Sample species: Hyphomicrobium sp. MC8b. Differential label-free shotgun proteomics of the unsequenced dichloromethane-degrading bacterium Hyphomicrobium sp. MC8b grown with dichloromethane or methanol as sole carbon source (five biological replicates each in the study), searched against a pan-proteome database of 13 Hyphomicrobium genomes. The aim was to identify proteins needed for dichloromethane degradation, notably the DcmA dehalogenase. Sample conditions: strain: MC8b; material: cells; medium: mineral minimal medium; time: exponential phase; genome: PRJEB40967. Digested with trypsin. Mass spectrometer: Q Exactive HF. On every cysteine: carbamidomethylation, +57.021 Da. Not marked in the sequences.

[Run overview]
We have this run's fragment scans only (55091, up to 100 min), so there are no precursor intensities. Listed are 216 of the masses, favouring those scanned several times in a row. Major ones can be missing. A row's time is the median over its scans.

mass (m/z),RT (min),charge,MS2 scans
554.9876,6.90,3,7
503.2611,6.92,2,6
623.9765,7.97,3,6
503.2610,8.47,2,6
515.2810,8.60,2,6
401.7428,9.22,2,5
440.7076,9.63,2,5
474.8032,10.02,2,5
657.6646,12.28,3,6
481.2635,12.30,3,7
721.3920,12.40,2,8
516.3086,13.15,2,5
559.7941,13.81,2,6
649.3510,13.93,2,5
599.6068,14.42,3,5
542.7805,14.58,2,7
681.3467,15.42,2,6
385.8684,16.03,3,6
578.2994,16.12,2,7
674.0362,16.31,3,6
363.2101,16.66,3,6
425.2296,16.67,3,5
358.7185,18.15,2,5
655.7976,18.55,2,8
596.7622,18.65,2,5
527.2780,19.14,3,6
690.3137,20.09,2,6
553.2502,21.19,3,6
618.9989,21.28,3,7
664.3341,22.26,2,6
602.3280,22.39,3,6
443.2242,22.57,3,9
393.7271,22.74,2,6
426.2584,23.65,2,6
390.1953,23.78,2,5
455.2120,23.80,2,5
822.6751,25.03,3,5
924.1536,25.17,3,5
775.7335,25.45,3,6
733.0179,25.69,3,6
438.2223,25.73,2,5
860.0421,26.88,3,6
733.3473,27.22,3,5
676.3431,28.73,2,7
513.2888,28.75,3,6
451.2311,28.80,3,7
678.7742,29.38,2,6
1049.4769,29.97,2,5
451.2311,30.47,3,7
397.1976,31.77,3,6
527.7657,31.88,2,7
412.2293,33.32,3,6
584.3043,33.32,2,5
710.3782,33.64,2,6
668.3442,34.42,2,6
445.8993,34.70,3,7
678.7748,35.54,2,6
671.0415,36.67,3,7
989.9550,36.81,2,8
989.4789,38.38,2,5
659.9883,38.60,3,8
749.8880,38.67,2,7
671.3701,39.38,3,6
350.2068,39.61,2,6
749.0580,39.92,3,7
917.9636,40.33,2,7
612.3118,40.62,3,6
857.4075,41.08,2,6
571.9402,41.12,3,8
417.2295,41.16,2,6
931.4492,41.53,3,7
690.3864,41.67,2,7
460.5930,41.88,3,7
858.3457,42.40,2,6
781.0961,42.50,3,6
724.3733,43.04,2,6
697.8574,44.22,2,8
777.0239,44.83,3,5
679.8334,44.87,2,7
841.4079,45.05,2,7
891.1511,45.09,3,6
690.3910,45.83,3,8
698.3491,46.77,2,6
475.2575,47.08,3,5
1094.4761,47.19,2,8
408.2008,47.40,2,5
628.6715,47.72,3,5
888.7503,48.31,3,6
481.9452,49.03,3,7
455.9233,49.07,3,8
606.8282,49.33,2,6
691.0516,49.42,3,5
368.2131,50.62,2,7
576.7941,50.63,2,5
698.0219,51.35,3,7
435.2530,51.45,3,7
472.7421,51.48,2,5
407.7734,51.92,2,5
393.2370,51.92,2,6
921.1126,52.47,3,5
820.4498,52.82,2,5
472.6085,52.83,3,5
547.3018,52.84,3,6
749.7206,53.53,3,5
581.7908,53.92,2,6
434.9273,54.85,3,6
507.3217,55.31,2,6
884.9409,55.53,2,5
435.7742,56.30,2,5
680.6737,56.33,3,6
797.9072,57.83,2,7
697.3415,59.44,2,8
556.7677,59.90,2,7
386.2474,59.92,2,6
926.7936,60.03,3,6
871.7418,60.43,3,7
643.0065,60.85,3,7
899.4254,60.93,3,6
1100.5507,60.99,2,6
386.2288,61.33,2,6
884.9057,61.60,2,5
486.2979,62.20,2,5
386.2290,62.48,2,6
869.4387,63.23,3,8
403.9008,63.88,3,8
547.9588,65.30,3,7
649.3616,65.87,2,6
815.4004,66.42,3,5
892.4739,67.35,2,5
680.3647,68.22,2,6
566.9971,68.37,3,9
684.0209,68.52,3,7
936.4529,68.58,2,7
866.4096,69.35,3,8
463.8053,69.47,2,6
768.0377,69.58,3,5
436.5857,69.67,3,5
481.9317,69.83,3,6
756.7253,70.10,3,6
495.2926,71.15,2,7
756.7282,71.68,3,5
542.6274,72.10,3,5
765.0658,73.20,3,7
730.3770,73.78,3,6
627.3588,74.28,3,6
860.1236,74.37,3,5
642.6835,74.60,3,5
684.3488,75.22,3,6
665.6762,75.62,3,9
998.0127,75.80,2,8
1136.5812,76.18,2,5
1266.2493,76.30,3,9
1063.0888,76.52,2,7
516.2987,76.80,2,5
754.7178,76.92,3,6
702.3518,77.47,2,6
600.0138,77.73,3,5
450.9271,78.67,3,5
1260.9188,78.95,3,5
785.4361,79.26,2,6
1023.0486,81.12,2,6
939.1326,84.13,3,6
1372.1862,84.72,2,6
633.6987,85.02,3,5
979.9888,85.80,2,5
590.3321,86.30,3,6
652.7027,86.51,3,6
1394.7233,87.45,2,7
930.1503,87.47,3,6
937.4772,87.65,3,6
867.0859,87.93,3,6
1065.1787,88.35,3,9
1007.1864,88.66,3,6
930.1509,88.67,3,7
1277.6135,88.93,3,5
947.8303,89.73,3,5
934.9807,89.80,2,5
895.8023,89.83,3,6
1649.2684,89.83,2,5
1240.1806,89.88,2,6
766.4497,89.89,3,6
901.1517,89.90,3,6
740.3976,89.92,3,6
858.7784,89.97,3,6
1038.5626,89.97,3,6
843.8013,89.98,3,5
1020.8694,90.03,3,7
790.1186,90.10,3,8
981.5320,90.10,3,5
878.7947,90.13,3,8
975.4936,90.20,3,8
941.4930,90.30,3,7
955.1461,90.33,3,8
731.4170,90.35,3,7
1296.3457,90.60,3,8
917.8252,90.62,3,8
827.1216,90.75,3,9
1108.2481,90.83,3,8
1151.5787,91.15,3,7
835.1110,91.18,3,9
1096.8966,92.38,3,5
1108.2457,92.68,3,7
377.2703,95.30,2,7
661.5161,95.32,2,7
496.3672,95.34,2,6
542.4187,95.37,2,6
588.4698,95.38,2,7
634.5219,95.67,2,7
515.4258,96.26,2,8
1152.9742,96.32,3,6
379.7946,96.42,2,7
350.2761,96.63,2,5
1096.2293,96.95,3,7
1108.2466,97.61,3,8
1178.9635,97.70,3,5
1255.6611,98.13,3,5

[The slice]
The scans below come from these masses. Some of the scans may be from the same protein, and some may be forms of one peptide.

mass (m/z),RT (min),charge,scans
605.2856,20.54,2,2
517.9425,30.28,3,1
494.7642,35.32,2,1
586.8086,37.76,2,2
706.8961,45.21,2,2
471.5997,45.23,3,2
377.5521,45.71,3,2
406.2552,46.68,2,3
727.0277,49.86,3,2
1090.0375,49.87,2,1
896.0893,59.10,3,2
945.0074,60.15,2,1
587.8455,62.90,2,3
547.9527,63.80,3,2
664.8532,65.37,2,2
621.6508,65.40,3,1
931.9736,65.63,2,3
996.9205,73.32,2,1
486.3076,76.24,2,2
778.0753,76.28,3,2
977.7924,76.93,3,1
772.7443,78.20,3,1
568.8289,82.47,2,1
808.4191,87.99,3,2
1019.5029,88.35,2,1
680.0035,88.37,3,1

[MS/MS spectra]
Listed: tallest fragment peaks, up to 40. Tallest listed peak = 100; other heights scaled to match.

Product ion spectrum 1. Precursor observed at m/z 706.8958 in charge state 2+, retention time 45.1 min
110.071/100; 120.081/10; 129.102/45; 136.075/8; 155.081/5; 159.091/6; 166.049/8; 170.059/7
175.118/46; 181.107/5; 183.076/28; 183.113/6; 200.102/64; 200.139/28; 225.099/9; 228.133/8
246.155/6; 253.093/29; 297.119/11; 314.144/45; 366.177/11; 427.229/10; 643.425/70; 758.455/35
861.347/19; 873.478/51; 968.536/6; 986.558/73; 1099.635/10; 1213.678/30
Peak annotations: y1 +R = 175.118, y6 = 643.425, y7 +D = 758.455, y8 +D = 873.478, y9 +L = 986.558, y10 +L = 1099.635, y11 +N = 1213.678, b2 +AQ = 200.102, b3 +N = 314.144, b4 +L = 427.229, y9-H2O = 968.536, b2-NH3 = 183.076, b3-NH3 = 297.119, int. NL-CO = 200.139, int. NL = 228.133
Proposed sequence: AQNLLDDGGKIIR (prob. 99%)

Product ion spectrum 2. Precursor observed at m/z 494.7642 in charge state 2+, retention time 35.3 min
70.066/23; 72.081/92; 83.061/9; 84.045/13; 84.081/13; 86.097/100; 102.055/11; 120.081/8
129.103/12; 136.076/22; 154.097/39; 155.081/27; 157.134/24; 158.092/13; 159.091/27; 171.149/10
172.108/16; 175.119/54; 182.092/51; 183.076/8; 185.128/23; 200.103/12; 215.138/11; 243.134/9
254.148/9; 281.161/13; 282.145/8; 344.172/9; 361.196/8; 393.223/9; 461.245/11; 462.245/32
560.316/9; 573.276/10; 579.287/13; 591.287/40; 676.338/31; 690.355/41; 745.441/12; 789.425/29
Peak annotations: y1 +R = 175.119, y2 +W = 361.196, y3 +T = 462.245, y4 +E = 591.287, y5 +V = 690.355, y6 +V = 789.425, b2 +QA = 200.103, y1-NH3 = 158.092, y2-NH3 = 344.172, y4-H2O = 573.276, b2-H2O = 182.092, b2-NH3 = 183.076, b3-H2O = 281.161, b3-NH3 = 282.145, a2 = 172.108, Imm-V = 72.081, Imm-E-H2O = 84.045, Imm-E = 102.055, Imm-W = 159.091
Proposed sequence: QAVVETWR (prob. 99%)

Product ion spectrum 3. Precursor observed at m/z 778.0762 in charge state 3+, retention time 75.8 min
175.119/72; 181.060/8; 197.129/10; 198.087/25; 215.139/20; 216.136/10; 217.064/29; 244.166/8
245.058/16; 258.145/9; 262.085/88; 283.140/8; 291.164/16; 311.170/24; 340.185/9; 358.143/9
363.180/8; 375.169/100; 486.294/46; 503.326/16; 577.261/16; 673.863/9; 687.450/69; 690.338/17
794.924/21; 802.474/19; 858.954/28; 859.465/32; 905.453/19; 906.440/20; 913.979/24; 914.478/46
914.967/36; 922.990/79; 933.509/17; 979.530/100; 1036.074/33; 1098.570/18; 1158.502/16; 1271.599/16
Peak annotations: none
Proposed sequence: no peptide assigned

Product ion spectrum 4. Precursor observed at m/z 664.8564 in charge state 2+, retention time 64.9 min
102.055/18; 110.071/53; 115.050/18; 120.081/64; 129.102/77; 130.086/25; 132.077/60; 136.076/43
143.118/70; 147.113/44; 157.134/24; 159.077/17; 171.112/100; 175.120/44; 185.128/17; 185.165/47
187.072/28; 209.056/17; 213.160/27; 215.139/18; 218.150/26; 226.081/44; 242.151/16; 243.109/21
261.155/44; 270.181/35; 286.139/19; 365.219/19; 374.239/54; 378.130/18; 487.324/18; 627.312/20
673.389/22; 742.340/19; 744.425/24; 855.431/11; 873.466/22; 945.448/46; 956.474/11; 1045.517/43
Peak annotations: y1 +K = 147.113, y3 +GG = 261.155, y4 +L = 374.239, y5 +I = 487.324, y7 +GE = 673.389, y8 +A = 744.425, y9 +E = 873.466, y11 +GD = 1045.517, b2 +VA = 171.112, y1-H2O = 129.102, y1-NH3 = 130.086, a2 = 143.118, int. ALG = 242.151, int. LGD = 286.139, Imm-E = 102.055
Proposed sequence: VALGDEAGEILGGK (prob. 99%)
Another precursor seems to contribute: NQETLDFDFAK, 2+, precursor 664.31. Ions: y2 = 218.150, b2 = 243.109, y3 = 365.219, y5 = 627.312, y6 = 742.340, y8 = 956.474

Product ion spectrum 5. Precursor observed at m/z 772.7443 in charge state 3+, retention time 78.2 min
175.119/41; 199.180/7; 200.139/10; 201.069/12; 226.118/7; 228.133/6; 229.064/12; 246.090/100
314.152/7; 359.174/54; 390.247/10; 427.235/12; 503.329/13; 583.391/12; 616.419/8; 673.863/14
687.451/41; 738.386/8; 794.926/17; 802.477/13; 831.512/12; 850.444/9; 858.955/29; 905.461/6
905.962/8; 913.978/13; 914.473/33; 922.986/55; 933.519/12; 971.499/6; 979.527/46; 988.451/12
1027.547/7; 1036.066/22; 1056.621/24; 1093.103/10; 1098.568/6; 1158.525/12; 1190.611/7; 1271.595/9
Peak annotations: none
Proposed sequence: unassigned

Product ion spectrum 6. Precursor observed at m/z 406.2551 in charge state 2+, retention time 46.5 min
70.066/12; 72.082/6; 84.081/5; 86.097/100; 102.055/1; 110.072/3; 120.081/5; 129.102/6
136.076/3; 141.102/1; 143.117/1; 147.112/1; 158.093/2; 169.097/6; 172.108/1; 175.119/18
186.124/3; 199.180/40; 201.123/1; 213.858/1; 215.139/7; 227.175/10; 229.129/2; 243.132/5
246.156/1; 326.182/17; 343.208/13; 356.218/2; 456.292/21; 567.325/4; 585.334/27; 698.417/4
Peak annotations: y1 +R = 175.119, y2 +A = 246.156, y3 +P = 343.208, y4 +L = 456.292, y5 +E = 585.334, y6 +L = 698.417, b2 +LL = 227.175, b3 +E = 356.218, y1-NH3 = 158.093, y2-NH3 = 229.129, y3-NH3 = 326.182, y5-H2O = 567.325, a2 = 199.180, int. PA-CO = 141.102, int. PA = 169.097, int. LE-CO = 215.139, int. LE = 243.132, Imm-P = 70.066, Imm-L/I = 86.097, Imm-E = 102.055
Proposed sequence: LLELPAR (prob. 99%)

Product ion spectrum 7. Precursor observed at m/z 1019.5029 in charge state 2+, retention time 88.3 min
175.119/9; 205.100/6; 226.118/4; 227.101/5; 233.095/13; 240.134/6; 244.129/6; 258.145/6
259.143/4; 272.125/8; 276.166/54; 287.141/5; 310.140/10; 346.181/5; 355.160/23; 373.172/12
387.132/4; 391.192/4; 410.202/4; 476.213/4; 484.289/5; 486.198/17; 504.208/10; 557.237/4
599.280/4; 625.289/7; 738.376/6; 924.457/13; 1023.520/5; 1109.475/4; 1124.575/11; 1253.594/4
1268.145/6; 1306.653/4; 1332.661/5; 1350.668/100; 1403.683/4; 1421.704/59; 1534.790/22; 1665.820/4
Peak annotations: y1 +R = 175.119, y2 +T = 276.166, y3 +D = 391.192, y5 +SF = 625.289, y6 +L = 738.376, y7 +W = 924.457, y8 +V = 1023.520, y9 +T = 1124.575, y11 +PE = 1350.668, y12 +A = 1421.704, y13 +I = 1534.790, y14 +M = 1665.820, b3 +DGV = 272.125, b4 +T = 373.172, b5 +M = 504.208, y2-NH3 = 259.143, y11-H2O = 1332.661, y12-H2O = 1403.683, b4-H2O = 355.160, b5-H2O = 486.198, b6-H2O = 599.280, a3 = 244.129, a5 = 476.213, int. TM-CO = 205.100, int. PE = 227.101, int. TM = 233.095, int. GVT-H2O = 240.134, int. GVT = 258.145, int. TMI = 346.181
Proposed sequence: DGVTMIAPETVWLSFDTR (prob. 99%)

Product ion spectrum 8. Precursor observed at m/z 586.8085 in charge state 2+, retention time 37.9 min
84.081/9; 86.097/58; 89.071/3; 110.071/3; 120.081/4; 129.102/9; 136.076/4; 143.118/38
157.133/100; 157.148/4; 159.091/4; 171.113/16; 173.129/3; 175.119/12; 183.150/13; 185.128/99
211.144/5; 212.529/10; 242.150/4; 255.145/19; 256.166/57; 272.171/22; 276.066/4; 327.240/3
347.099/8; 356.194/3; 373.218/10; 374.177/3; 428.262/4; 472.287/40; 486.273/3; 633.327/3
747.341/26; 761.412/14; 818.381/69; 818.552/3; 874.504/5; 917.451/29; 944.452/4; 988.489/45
Peak annotations: y1 +R = 175.119, y2 +P = 272.171, y3 +T = 373.218, y4 +V = 472.287, y6 +CD = 747.341, y6^2+ = 374.177, y7 +A = 818.381, y8 +V = 917.451, y9 +A = 988.489, b2 +AI = 185.128, b3 +A = 256.166, y2-NH3 = 255.145, y3-NH3 = 356.194, a2 = 157.133, int. AV-CO = 143.118, int. AV = 171.113, int. AVA = 242.150, int. CD = 276.066, int. ACD = 347.099, Imm-L/I = 86.097
Proposed sequence: AIAVACDVTPR (prob. 50%); alternatively ALAVACDVTPR (prob. 50%)
Mass alone cannot separate the I and L versions.

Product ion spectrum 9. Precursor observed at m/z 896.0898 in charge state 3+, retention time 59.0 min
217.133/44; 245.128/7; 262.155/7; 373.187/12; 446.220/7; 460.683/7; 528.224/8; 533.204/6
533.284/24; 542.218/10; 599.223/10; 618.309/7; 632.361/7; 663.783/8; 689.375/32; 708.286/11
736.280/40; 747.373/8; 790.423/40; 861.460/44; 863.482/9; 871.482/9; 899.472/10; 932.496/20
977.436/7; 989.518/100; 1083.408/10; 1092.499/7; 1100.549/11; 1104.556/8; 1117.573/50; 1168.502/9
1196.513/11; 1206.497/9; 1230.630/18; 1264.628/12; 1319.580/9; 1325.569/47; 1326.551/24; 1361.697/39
Peak annotations: y5 = 533.284, y7 +GV = 689.375, y8 +T = 790.423, y9 +A = 861.460, y10 +A = 932.496, y11 +G = 989.518, y12 +Q = 1117.573, y14 +PF = 1361.697, b5 = 599.223, b6 +H = 736.280, b8^2+ +PS = 460.683, b9^2+ +Y = 542.218, b10 +I = 1196.513, y12-NH3 = 1100.549, a6 = 708.286, int. PF-CO = 217.133, int. PF = 245.128, int. PFQ = 373.187
Proposed sequence: MESHNHPSYIEPFQGAATGVGGIMR (prob. 99%)

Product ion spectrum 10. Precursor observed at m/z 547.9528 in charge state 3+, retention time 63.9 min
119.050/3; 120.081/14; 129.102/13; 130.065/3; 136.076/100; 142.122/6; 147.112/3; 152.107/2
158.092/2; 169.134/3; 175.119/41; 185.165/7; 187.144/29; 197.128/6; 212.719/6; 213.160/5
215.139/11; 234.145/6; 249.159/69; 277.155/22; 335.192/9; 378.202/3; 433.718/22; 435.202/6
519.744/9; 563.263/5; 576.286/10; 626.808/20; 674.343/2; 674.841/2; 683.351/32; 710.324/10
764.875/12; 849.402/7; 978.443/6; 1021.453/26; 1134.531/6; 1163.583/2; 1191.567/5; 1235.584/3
Peak annotations: y1 +R = 175.119, y3 +ME = 435.202, y4 +Q = 563.263, y5 +F = 710.324, y6^2+ +R = 433.718, y8^2+ +GD = 519.744, y9^2+ +I = 576.286, y10^2+ +T = 626.808, y11^2+ +L = 683.351, y12^2+ +Y = 764.875, b2 +LY = 277.155, y1-NH3 = 158.092, y6-NH3 = 849.402, y8-NH3 = 1021.453, y9-NH3 = 1134.531, y10-NH3 = 1235.584, y11-H2O^2+ = 674.343, y11-NH3^2+ = 674.841, a2 = 249.159, int. LT-CO = 187.144, int. LT-H2O = 197.128, int. LT = 215.139, int. YLT = 378.202, Imm-F = 120.081, Imm-Y = 136.076
Proposed sequence: LYLTIGDRFQMER (prob. 99%)

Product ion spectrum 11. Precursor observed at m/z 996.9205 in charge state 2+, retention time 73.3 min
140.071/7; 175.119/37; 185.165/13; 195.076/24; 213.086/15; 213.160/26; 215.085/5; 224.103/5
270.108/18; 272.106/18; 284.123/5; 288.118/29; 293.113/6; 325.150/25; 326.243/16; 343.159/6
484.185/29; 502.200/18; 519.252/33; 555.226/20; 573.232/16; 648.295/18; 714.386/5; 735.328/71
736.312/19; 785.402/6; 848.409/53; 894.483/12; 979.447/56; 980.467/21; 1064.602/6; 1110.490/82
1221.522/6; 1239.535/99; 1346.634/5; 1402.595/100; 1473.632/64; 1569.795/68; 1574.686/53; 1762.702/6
Peak annotations: y1 +R = 175.119, y4 +SQE = 519.252, y5 +E = 648.295, y6 +S = 735.328, y7 +L = 848.409, y8 +M = 979.447, y9 +M = 1110.490, y10 +E = 1239.535, y11 +Y = 1402.595, y12 +A = 1473.632, y13 +T = 1574.686, b3 +ETG = 288.118, y10-H2O = 1221.522, b2-H2O = 213.086, b3-H2O = 270.108, b5-H2O = 502.200, b6-H2O = 573.232, int. YE = 293.113
Proposed sequence: ETGMTAYEMMLSESQER (prob. 99%)

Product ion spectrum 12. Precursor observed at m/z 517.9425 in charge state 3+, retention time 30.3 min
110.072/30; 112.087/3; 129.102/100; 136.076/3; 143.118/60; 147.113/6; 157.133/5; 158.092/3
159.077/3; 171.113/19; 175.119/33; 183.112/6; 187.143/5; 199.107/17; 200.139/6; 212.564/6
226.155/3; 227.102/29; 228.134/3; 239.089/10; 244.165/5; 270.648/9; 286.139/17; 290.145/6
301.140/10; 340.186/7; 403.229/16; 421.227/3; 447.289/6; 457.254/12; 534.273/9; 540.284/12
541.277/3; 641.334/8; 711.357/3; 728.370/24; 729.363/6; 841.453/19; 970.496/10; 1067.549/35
Peak annotations: none
Proposed sequence: not identified

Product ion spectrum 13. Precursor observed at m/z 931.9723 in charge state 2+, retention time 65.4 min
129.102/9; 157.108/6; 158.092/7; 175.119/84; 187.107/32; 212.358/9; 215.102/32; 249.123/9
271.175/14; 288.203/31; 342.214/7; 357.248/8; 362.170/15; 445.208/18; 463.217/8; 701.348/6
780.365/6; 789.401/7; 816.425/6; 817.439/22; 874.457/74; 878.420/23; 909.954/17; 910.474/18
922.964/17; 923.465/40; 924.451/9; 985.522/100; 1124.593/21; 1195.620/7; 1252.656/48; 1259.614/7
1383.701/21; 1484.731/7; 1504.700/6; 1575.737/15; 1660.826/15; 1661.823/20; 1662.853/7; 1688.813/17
Peak annotations: y1 +R = 175.119, y2 +L = 288.203, y7 = 789.401, y9 +PV = 985.522, y16^2+ = 874.457, b2 +DV = 215.102, b3 +F = 362.170, b4 +T = 463.217, b8 = 878.420, b12 = 1259.614, b14 +MN = 1504.700, b15 +A = 1575.737, b16 +L = 1688.813, y1-H2O = 157.108, y1-NH3 = 158.092, y2-NH3 = 271.175, y3-NH3 = 342.214, y10-NH3 = 1124.593, y12-NH3 = 1252.656, y13-NH3 = 1383.701, y14-NH3 = 1484.731, b4-H2O = 445.208, a2 = 187.107, a16 = 1660.826, p-H2O^2+ = 922.964, int. FT = 249.123, a16 iso1 = 1661.823
Proposed sequence: DVFTMGARPVANMNALR (prob. 99%)

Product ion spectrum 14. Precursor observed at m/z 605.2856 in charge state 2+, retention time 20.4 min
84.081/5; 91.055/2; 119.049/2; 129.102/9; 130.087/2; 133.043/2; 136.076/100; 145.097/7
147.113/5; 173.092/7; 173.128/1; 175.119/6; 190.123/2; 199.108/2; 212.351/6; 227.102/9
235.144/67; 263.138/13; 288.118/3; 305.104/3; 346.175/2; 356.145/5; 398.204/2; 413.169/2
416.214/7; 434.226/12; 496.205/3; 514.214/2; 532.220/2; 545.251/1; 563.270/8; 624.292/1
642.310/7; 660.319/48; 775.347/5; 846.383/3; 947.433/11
Peak annotations: y1 +K = 147.113, y4 +EGT = 434.226, y5 +E = 563.270, y6 +P = 660.319, y7 +D = 775.347, y8 +A = 846.383, y9 +T = 947.433, b2 +YV = 263.138, y1-H2O = 129.102, y1-NH3 = 130.087, y4-H2O = 416.214, y5-H2O = 545.251, y6-H2O = 642.310, b3-H2O = 346.175, a2 = 235.144, int. TA-CO = 145.097, int. TA = 173.092, int. PE-CO = 199.108, int. PE = 227.102, int. TAD = 288.118, int. PEE = 356.145, int. ADPE = 413.169, int. PEEGT = 514.214, Imm-K-NH3 = 84.081, Imm-Y = 136.076
Proposed sequence: YVTADPEEGTK (prob. 99%)

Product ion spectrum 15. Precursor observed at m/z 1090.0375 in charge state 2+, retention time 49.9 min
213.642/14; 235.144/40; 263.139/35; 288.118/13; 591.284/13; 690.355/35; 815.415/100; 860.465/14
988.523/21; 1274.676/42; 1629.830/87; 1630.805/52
Peak annotations: y4 = 591.284, y5 +V = 690.355, y7 +AV = 860.465, y8 +Q = 988.523, y11 +GTK = 1274.676, y14 +PEE = 1629.830, y14^2+ = 815.415, b2 +YV = 263.139, a2 = 235.144, int. TAD = 288.118
Proposed sequence: YVTADPEEGTKQAVVETWR (prob. 90%)

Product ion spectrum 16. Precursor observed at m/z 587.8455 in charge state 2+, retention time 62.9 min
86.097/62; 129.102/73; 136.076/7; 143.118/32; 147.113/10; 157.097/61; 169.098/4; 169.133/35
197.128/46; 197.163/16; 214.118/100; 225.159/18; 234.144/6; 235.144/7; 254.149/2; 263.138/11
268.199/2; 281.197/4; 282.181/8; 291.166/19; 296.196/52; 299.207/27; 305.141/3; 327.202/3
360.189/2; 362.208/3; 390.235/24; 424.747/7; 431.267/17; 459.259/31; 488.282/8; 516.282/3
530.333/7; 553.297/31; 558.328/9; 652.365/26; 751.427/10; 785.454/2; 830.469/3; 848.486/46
Peak annotations: y1 +K = 147.113, y2 +S = 234.144, y3 +G = 291.166, y4 +V = 390.235, y5 +Y = 553.297, y6 +V = 652.365, y7 +V = 751.427, y8 +P = 848.486, y8^2+ = 424.747, b2 +GV = 157.097, b3 +G = 214.118, b4 +L = 327.202, b8 = 785.454, y8-H2O = 830.469, a2 = 129.102, a4 = 299.207, int. PV-CO = 169.133, int. PV = 197.128, int. VY-CO = 235.144, int. VY = 263.138, int. PVV = 296.196, int. VVY = 362.208, int. PVVY = 459.259, int. PVVYV = 558.328, Imm-L/I = 86.097, Imm-Y = 136.076
Proposed sequence: GVGLPVVYVGSK (prob. 99%)

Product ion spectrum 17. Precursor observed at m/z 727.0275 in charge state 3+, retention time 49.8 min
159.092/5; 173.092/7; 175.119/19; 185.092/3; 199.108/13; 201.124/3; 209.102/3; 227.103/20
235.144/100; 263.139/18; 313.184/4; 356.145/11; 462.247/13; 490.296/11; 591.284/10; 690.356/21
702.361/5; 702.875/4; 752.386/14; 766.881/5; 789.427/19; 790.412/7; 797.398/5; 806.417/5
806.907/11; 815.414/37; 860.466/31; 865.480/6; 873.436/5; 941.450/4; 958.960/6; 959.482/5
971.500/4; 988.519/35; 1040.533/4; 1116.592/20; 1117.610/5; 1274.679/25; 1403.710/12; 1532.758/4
The same neutral mass as scan 15, at another charge and at about the same time. The peaks in common include scan 15's b2, y4, y5, y7, y8, y11 and y14^2+.
Peak annotations: y1 +R = 175.119, y3 +TW = 462.247, y4 +E = 591.284, y5 +V = 690.356, y6 +V = 789.427, y7 +A = 860.466, y8 +Q = 988.519, y11 +GTK = 1274.679, y12 +E = 1403.710, y12^2+ = 702.361, y13 +E = 1532.758, y13^2+ = 766.881, y14^2+ +P = 815.414, y17^2+ +TAD = 958.960, b2 +YV = 263.139, y8-NH3 = 971.500, y14-H2O^2+ = 806.417, y14-NH3^2+ = 806.907, a2 = 235.144, int. TA = 173.092, int. PE-CO = 199.108, int. VT = 201.124, int. PE = 227.103, int. PEE = 356.145, Imm-W = 159.092
Proposed sequence: YVTADPEEGTKQAVVETWR (prob. 99%)

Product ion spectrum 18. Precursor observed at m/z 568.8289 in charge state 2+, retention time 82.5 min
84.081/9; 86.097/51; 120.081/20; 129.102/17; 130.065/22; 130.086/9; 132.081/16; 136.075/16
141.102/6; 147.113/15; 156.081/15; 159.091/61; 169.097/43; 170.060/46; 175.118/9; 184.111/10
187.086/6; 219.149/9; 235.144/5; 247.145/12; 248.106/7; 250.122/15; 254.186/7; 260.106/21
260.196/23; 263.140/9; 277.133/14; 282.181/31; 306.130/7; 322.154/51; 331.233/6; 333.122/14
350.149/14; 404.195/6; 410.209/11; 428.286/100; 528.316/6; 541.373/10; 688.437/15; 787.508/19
Peak annotations: y1 +K = 147.113, y2 +I = 260.196, y3 +A = 331.233, y4 +P = 428.286, y5 +L = 541.373, y6 +F = 688.437, y7 +V = 787.508, b2 +WY = 350.149, y1-H2O = 129.102, y1-NH3 = 130.086, a2 = 322.154, int. PA-CO = 141.102, int. PA = 169.097, int. VF-CO = 219.149, int. YV-CO = 235.144, int. VF = 247.145, int. YV = 263.140, int. LPA = 282.181, int. YVF = 410.209, Imm-K-NH3 = 84.081, Imm-L/I = 86.097, Imm-F = 120.081, Imm-Y = 136.075, Imm-W = 159.091
Proposed sequence: WYVFLPAIK (prob. 99%)

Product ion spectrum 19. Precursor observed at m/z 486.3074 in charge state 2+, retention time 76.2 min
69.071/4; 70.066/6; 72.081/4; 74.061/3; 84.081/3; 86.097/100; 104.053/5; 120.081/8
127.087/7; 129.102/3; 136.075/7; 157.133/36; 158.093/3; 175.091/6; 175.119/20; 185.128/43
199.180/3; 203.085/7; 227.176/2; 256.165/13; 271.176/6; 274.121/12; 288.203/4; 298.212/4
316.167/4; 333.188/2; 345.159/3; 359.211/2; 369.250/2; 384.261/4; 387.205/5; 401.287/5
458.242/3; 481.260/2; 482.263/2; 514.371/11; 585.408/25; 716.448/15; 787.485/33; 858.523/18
Peak annotations: y1 +R = 175.119, y2 +L = 288.203, y3 +L = 401.287, y4 +L = 514.371, y5 +A = 585.408, y6 +M = 716.448, y7 +A = 787.485, y8 +A = 858.523, b2 +IA = 185.128, b3 +A = 256.165, b4 +M = 387.205, b5 +A = 458.242, y1-NH3 = 158.093, y2-NH3 = 271.176, y3-NH3 = 384.261, a2 = 157.133, a4 = 359.211, int. AM-CO = 175.091, int. LL-CO = 199.180, int. AM = 203.085, int. LL = 227.176, int. AAM = 274.121, int. ALL = 298.212, int. MAL = 316.167, int. AAMA = 345.159, Imm-L/I = 86.097, Imm-M = 104.053
Proposed sequence: IAAMALLLR (prob. 99%)

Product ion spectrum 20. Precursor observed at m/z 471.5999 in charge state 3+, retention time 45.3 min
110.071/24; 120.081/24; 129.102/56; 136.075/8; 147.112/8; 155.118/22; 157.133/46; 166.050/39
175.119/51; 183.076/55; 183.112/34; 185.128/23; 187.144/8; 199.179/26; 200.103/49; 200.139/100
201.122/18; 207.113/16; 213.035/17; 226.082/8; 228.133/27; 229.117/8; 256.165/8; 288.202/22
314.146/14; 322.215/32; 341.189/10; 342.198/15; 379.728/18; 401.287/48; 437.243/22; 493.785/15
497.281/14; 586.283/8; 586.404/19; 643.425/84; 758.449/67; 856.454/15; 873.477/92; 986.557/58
Same neutral mass as scan 1, at another charge and at about the same time. The peaks in common include that scan's b2, b3, y1, y6, y7, y8 and y9.
Peak annotations: y1 +R = 175.119, y2 +I = 288.202, y3 +I = 401.287, y5 +GK = 586.404, y6 +G = 643.425, y6^2+ = 322.215, y7 +D = 758.449, y7^2+ = 379.728, y8 +D = 873.477, y8^2+ = 437.243, y9 +L = 986.557, y9^2+ = 493.785, b2 +AQ = 200.103, b3 +N = 314.146, y8-NH3 = 856.454, b2-NH3 = 183.076, int. NL-CO = 200.139, int. LD-CO = 201.122, int. NL = 228.133, int. LD = 229.117
Proposed sequence: AQNLLDDGGKIIR (prob. 99%)

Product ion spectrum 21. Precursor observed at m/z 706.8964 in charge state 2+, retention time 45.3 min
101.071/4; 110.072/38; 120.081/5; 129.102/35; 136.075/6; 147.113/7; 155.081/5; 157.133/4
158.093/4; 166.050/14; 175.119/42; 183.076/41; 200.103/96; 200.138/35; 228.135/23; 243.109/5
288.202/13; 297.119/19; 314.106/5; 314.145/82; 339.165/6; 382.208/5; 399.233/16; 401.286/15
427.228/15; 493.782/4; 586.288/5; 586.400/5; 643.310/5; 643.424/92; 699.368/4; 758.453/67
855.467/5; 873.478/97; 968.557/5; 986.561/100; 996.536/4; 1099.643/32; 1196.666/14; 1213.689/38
The same neutral mass as scan 20, in a different charge state and at about the same time. Recurring here: scan 20's y2, y3, y5, y6, y7, y8, y9 and y9^2+.
Peak annotations: y1 +R = 175.119, y2 +I = 288.202, y3 +I = 401.286, y5 +GK = 586.400, y6 +G = 643.424, y7 +D = 758.453, y8 +D = 873.478, y9 +L = 986.561, y9^2+ = 493.782, y10 +L = 1099.643, y11 +N = 1213.689, b2 +AQ = 200.103, b3 +N = 314.145, b4 +L = 427.228, y1-NH3 = 158.093, y8-H2O = 855.467, y9-H2O = 968.557, y11-NH3 = 1196.666, b2-NH3 = 183.076, b3-NH3 = 297.119, a4 = 399.233, int. NL-CO = 200.138, int. NL = 228.135, int. QN = 243.109, Imm-Q = 101.071
Proposed sequence: AQNLLDDGGKIIR (prob. 99%)

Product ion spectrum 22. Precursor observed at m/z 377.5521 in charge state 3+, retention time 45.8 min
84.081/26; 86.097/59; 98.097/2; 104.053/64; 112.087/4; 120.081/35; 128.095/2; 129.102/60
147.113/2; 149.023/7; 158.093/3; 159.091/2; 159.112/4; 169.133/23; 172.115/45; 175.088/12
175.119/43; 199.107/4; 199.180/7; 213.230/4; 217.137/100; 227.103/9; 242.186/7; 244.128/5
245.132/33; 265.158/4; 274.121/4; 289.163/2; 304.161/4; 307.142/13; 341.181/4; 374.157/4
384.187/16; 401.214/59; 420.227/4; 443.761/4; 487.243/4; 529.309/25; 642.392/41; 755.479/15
Peak annotations: y1 +R = 175.119, y2 +E = 304.161, y3 +P = 401.214, y4 +K = 529.309, y4^2+ = 265.158, y5 +L = 642.392, y6 +I = 755.479, y7^2+ +M = 443.761, b2 +ML = 245.132, y1-NH3 = 158.093, y3-NH3 = 384.187, a2 = 217.137, int. PE-CO = 199.107, int. PE = 227.103, int. LK = 242.186, Imm-K-NH3 = 84.081, Imm-L/I = 86.097, Imm-M = 104.053, Imm-R-NH3 = 112.087
Proposed sequence: MLMILKPER (prob. 99%)

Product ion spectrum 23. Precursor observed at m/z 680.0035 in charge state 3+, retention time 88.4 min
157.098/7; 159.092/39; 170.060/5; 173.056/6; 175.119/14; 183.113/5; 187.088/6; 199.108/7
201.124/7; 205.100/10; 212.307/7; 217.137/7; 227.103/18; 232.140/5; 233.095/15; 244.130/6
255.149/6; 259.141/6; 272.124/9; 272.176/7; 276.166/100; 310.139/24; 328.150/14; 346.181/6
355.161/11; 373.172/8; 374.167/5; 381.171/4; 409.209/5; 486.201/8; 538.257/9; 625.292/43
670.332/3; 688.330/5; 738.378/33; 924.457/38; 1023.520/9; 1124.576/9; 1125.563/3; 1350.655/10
Same neutral mass as scan 7, in a different charge state and at about the same time. Recurring here: scan 7's y1, y2, y5, y6, y7, y8, y9 and y11.
Peak annotations: y1 +R = 175.119, y2 +T = 276.166, y4 +FD = 538.257, y5 +S = 625.292, y6 +L = 738.378, y7 +W = 924.457, y8 +V = 1023.520, y9 +T = 1124.576, y11 +PE = 1350.655, b2 +DG = 173.056, b3 +V = 272.124, b4 +T = 373.172, b7 +MIA = 688.330, y2-NH3 = 259.141, y3-NH3 = 374.167, b4-H2O = 355.161, b5-H2O = 486.201, b7-H2O = 670.332, a3 = 244.130, int. GV = 157.098, int. VT-H2O = 183.113, int. PE-CO = 199.108, int. VT = 201.124, int. TM-CO = 205.100, int. PE = 227.103, int. TM = 233.095, int. PET-H2O = 310.139, int. PET = 328.150, int. TMI = 346.181, Imm-W = 159.092
Proposed sequence: DGVTMIAPETVWLSFDTR (prob. 99%)

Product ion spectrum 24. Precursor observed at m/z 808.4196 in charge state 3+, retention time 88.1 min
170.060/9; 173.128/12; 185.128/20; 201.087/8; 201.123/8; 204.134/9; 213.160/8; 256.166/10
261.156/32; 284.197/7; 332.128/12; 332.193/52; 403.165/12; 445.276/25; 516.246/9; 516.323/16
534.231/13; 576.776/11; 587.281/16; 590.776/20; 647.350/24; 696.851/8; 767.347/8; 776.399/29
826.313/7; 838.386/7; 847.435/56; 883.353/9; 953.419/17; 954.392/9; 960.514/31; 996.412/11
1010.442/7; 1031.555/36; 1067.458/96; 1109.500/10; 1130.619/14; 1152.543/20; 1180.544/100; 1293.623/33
Peak annotations: y2 +GK = 204.134, y3 +G = 261.156, y4 +A = 332.193, y5 +L = 445.276, y7 +MA = 647.350, y8 +E = 776.399, y9 +A = 847.435, y10 +I = 960.514, y11 +A = 1031.555, y12 +V = 1130.619, b2 +AL = 185.128, b3 +A = 256.166, b7 = 767.347, b8 +A = 838.386, b9 +D = 953.419, b10 +G = 1010.442, b11 +G = 1067.458, b11^2+ = 534.231, b12 +L = 1180.544, b12^2+ = 590.776, b13 +L = 1293.623, b14^2+ +V = 696.851, a12 = 1152.543, int. AE = 201.087, int. LV = 213.160, int. LAV = 284.197, int. AEM = 332.128, int. AEMA = 403.165
Proposed sequence: ALAVHDCADGGLLVAIAEMALAGGK (prob. 50%); alternatively ALAVHDCADGGLIVAIAEMALAGGK (prob. 50%)
Mass alone cannot separate the I and L versions.

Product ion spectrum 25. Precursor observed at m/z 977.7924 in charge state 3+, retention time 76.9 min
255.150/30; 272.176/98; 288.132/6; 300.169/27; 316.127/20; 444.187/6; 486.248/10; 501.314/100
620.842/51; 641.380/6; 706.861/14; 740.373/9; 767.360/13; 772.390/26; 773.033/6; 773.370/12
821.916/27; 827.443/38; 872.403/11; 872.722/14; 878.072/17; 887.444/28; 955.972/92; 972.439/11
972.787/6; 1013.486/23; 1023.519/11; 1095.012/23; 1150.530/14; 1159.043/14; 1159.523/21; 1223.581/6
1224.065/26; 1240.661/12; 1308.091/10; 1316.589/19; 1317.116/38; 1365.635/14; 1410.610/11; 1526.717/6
Peak annotations: y5 = 501.314, y9 = 827.443, y13 = 1240.661, y13^2+ = 620.842, y15^2+ +GD = 706.861, y16^2+ +M = 772.390, y17^2+ +V = 821.916, y18^2+ +M = 887.444, y19^2+ +H = 955.972, y20^2+ +D = 1013.486, y21^2+ +Y = 1095.012, y22^2+ +Q = 1159.043, y23^2+ +E = 1223.581, y24^2+ +W = 1316.589, y24^3+ = 878.072, b2 +WI = 300.169, b3 +W = 486.248, y11-NH3 = 1023.519, y16-NH3 = 1526.717, y22-NH3^2+ = 1150.530, y24-NH3^2+ = 1308.091, a2 = 272.176, int. WE-CO = 288.132, int. WE = 316.127, int. WEQ = 444.187
Proposed sequence: WIWEQYDHMVMGDTVGRPGGDAGVVR (prob. 99%)

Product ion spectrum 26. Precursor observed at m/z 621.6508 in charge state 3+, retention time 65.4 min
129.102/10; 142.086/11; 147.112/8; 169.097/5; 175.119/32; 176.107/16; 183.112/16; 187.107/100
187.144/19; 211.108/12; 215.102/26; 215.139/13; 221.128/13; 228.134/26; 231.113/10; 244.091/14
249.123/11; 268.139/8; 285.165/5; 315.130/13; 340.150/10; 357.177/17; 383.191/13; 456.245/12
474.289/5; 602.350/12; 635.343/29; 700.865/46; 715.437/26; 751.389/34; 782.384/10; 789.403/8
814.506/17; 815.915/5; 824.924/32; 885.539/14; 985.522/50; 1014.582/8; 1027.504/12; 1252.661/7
The same neutral mass as scan 13, in a different charge state and at about the same time. Shared peaks include that scan's b2, y1, y7 and y9.
Peak annotations: y1 +R = 175.119, y7 = 789.403, y9 +PV = 985.522, y12^2+ +GAR = 635.343, y13^2+ +M = 700.865, y14^2+ +T = 751.389, y15^2+ +F = 824.924, b2 +DV = 215.102, y12-NH3 = 1252.661, y15-H2O^2+ = 815.915, a2 = 187.107, int. FT-CO = 221.128, int. FT-H2O = 231.113, int. FT = 249.123, int. GAR = 285.165
Proposed sequence: DVFTMGARPVANMNALR (prob. 90%)

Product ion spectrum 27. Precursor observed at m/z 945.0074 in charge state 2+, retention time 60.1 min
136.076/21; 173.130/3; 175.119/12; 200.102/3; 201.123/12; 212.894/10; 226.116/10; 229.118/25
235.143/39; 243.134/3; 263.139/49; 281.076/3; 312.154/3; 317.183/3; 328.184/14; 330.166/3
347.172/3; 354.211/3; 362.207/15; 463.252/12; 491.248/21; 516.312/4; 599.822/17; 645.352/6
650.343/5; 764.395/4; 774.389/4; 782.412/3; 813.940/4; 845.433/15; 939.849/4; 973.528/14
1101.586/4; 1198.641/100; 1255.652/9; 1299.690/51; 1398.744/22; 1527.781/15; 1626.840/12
Peak annotations: y1 +R = 175.119, y4 +VLE = 516.312, y5 +E = 645.352, y6 +E = 774.389, y7 +A = 845.433, y8 +K = 973.528, y9 +Q = 1101.586, y10 +P = 1198.641, y10^2+ = 599.822, y11 +T = 1299.690, y11^2+ = 650.343, y12 +V = 1398.744, y13 +E = 1527.781, y13^2+ = 764.395, y14 +V = 1626.840, y14^2+ = 813.940, b2 +YV = 263.139, b3 +V = 362.207, b4 +E = 491.248, a2 = 235.143, a4 = 463.252, int. VT-CO = 173.130, int. VT = 201.123, int. PQ = 226.116, int. VE = 229.118, int. LE = 243.134, int. EVT-H2O = 312.154, int. VVE = 328.184, int. EVT = 330.166, int. PQK = 354.211, Imm-Y = 136.076
Proposed sequence: YVVEVTPQKAEEVLER (prob. 99%)

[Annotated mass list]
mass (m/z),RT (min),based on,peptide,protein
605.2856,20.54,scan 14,YVTADPEEGTK,purL
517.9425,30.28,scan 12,unassigned,-
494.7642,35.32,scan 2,QAVVETWR,purL
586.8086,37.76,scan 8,AIAVACDVTPR (I or L uncertain),purL
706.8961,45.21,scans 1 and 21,AQNLLDDGGKIIR,Glucose sorbosone dehydrogenase (N0B407)
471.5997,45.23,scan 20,AQNLLDDGGKIIR,Glucose sorbosone dehydrogenase (N0B407)
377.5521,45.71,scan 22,MLMILKPER,purL
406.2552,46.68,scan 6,LLELPAR,purL
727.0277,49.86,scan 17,YVTADPEEGTKQAVVETWR,purL
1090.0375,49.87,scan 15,YVTADPEEGTKQAVVETWR,purL
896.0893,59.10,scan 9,MESHNHPSYIEPFQGAATGVGGIMR,purL
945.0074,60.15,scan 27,YVVEVTPQKAEEVLER,purL
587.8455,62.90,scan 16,GVGLPVVYVGSK,purL
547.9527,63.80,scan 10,LYLTIGDRFQMER,Glucose sorbosone dehydrogenase (N0B407)
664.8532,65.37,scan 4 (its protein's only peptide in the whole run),VALGDEAGEILGGK,eutC (rests on one peptide)
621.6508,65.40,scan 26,DVFTMGARPVANMNALR,purL
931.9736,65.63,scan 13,DVFTMGARPVANMNALR,purL
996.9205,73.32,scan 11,ETGMTAYEMMLSESQER,purL
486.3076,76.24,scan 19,IAAMALLLR,nuoN
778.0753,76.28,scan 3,unassigned,-
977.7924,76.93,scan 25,WIWEQYDHMVMGDTVGRPGGDAGVVR,purL
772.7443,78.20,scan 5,unassigned,-
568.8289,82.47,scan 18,WYVFLPAIK,nuoN
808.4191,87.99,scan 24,ALAVHDCADGGLLVAIAEMALAGGK (I or L uncertain),purL
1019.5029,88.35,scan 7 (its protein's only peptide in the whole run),DGVTMIAPETVWLSFDTR,glmU (rests on one peptide)
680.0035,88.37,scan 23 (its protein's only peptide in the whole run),DGVTMIAPETVWLSFDTR,glmU (rests on one peptide)

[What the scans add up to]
- Scans 1, 10, 20 and 21: 2 peptides of Glucose sorbosone dehydrogenase (HYPDE_32883, N0B407, Hyphomicrobium denitrificans). These scans cover residues 194-219 of its 414 residues.
- Scans 2, 6, 8, 9, 11, 13, 14, 15, 16, 17, 22, 24, 25, 26 and 27: 13 peptides of Phosphoribosylformylglycinamidine synthase subunit PurL (purL, N0BCX1, Hyphomicrobium denitrificans). These scans cover residues 93-134, 202-213, 301-326, 419-444, 451-480, 625-649, 684-699 and 702-708 of its 745 residues.
- Scans 18 and 19: 2 peptides of NADH-quinone oxidoreductase subunit N (nuoN, A0A1I7NG48, Hyphomicrobium facile). These scans cover residues 250-258 and 394-402 of its 485 residues.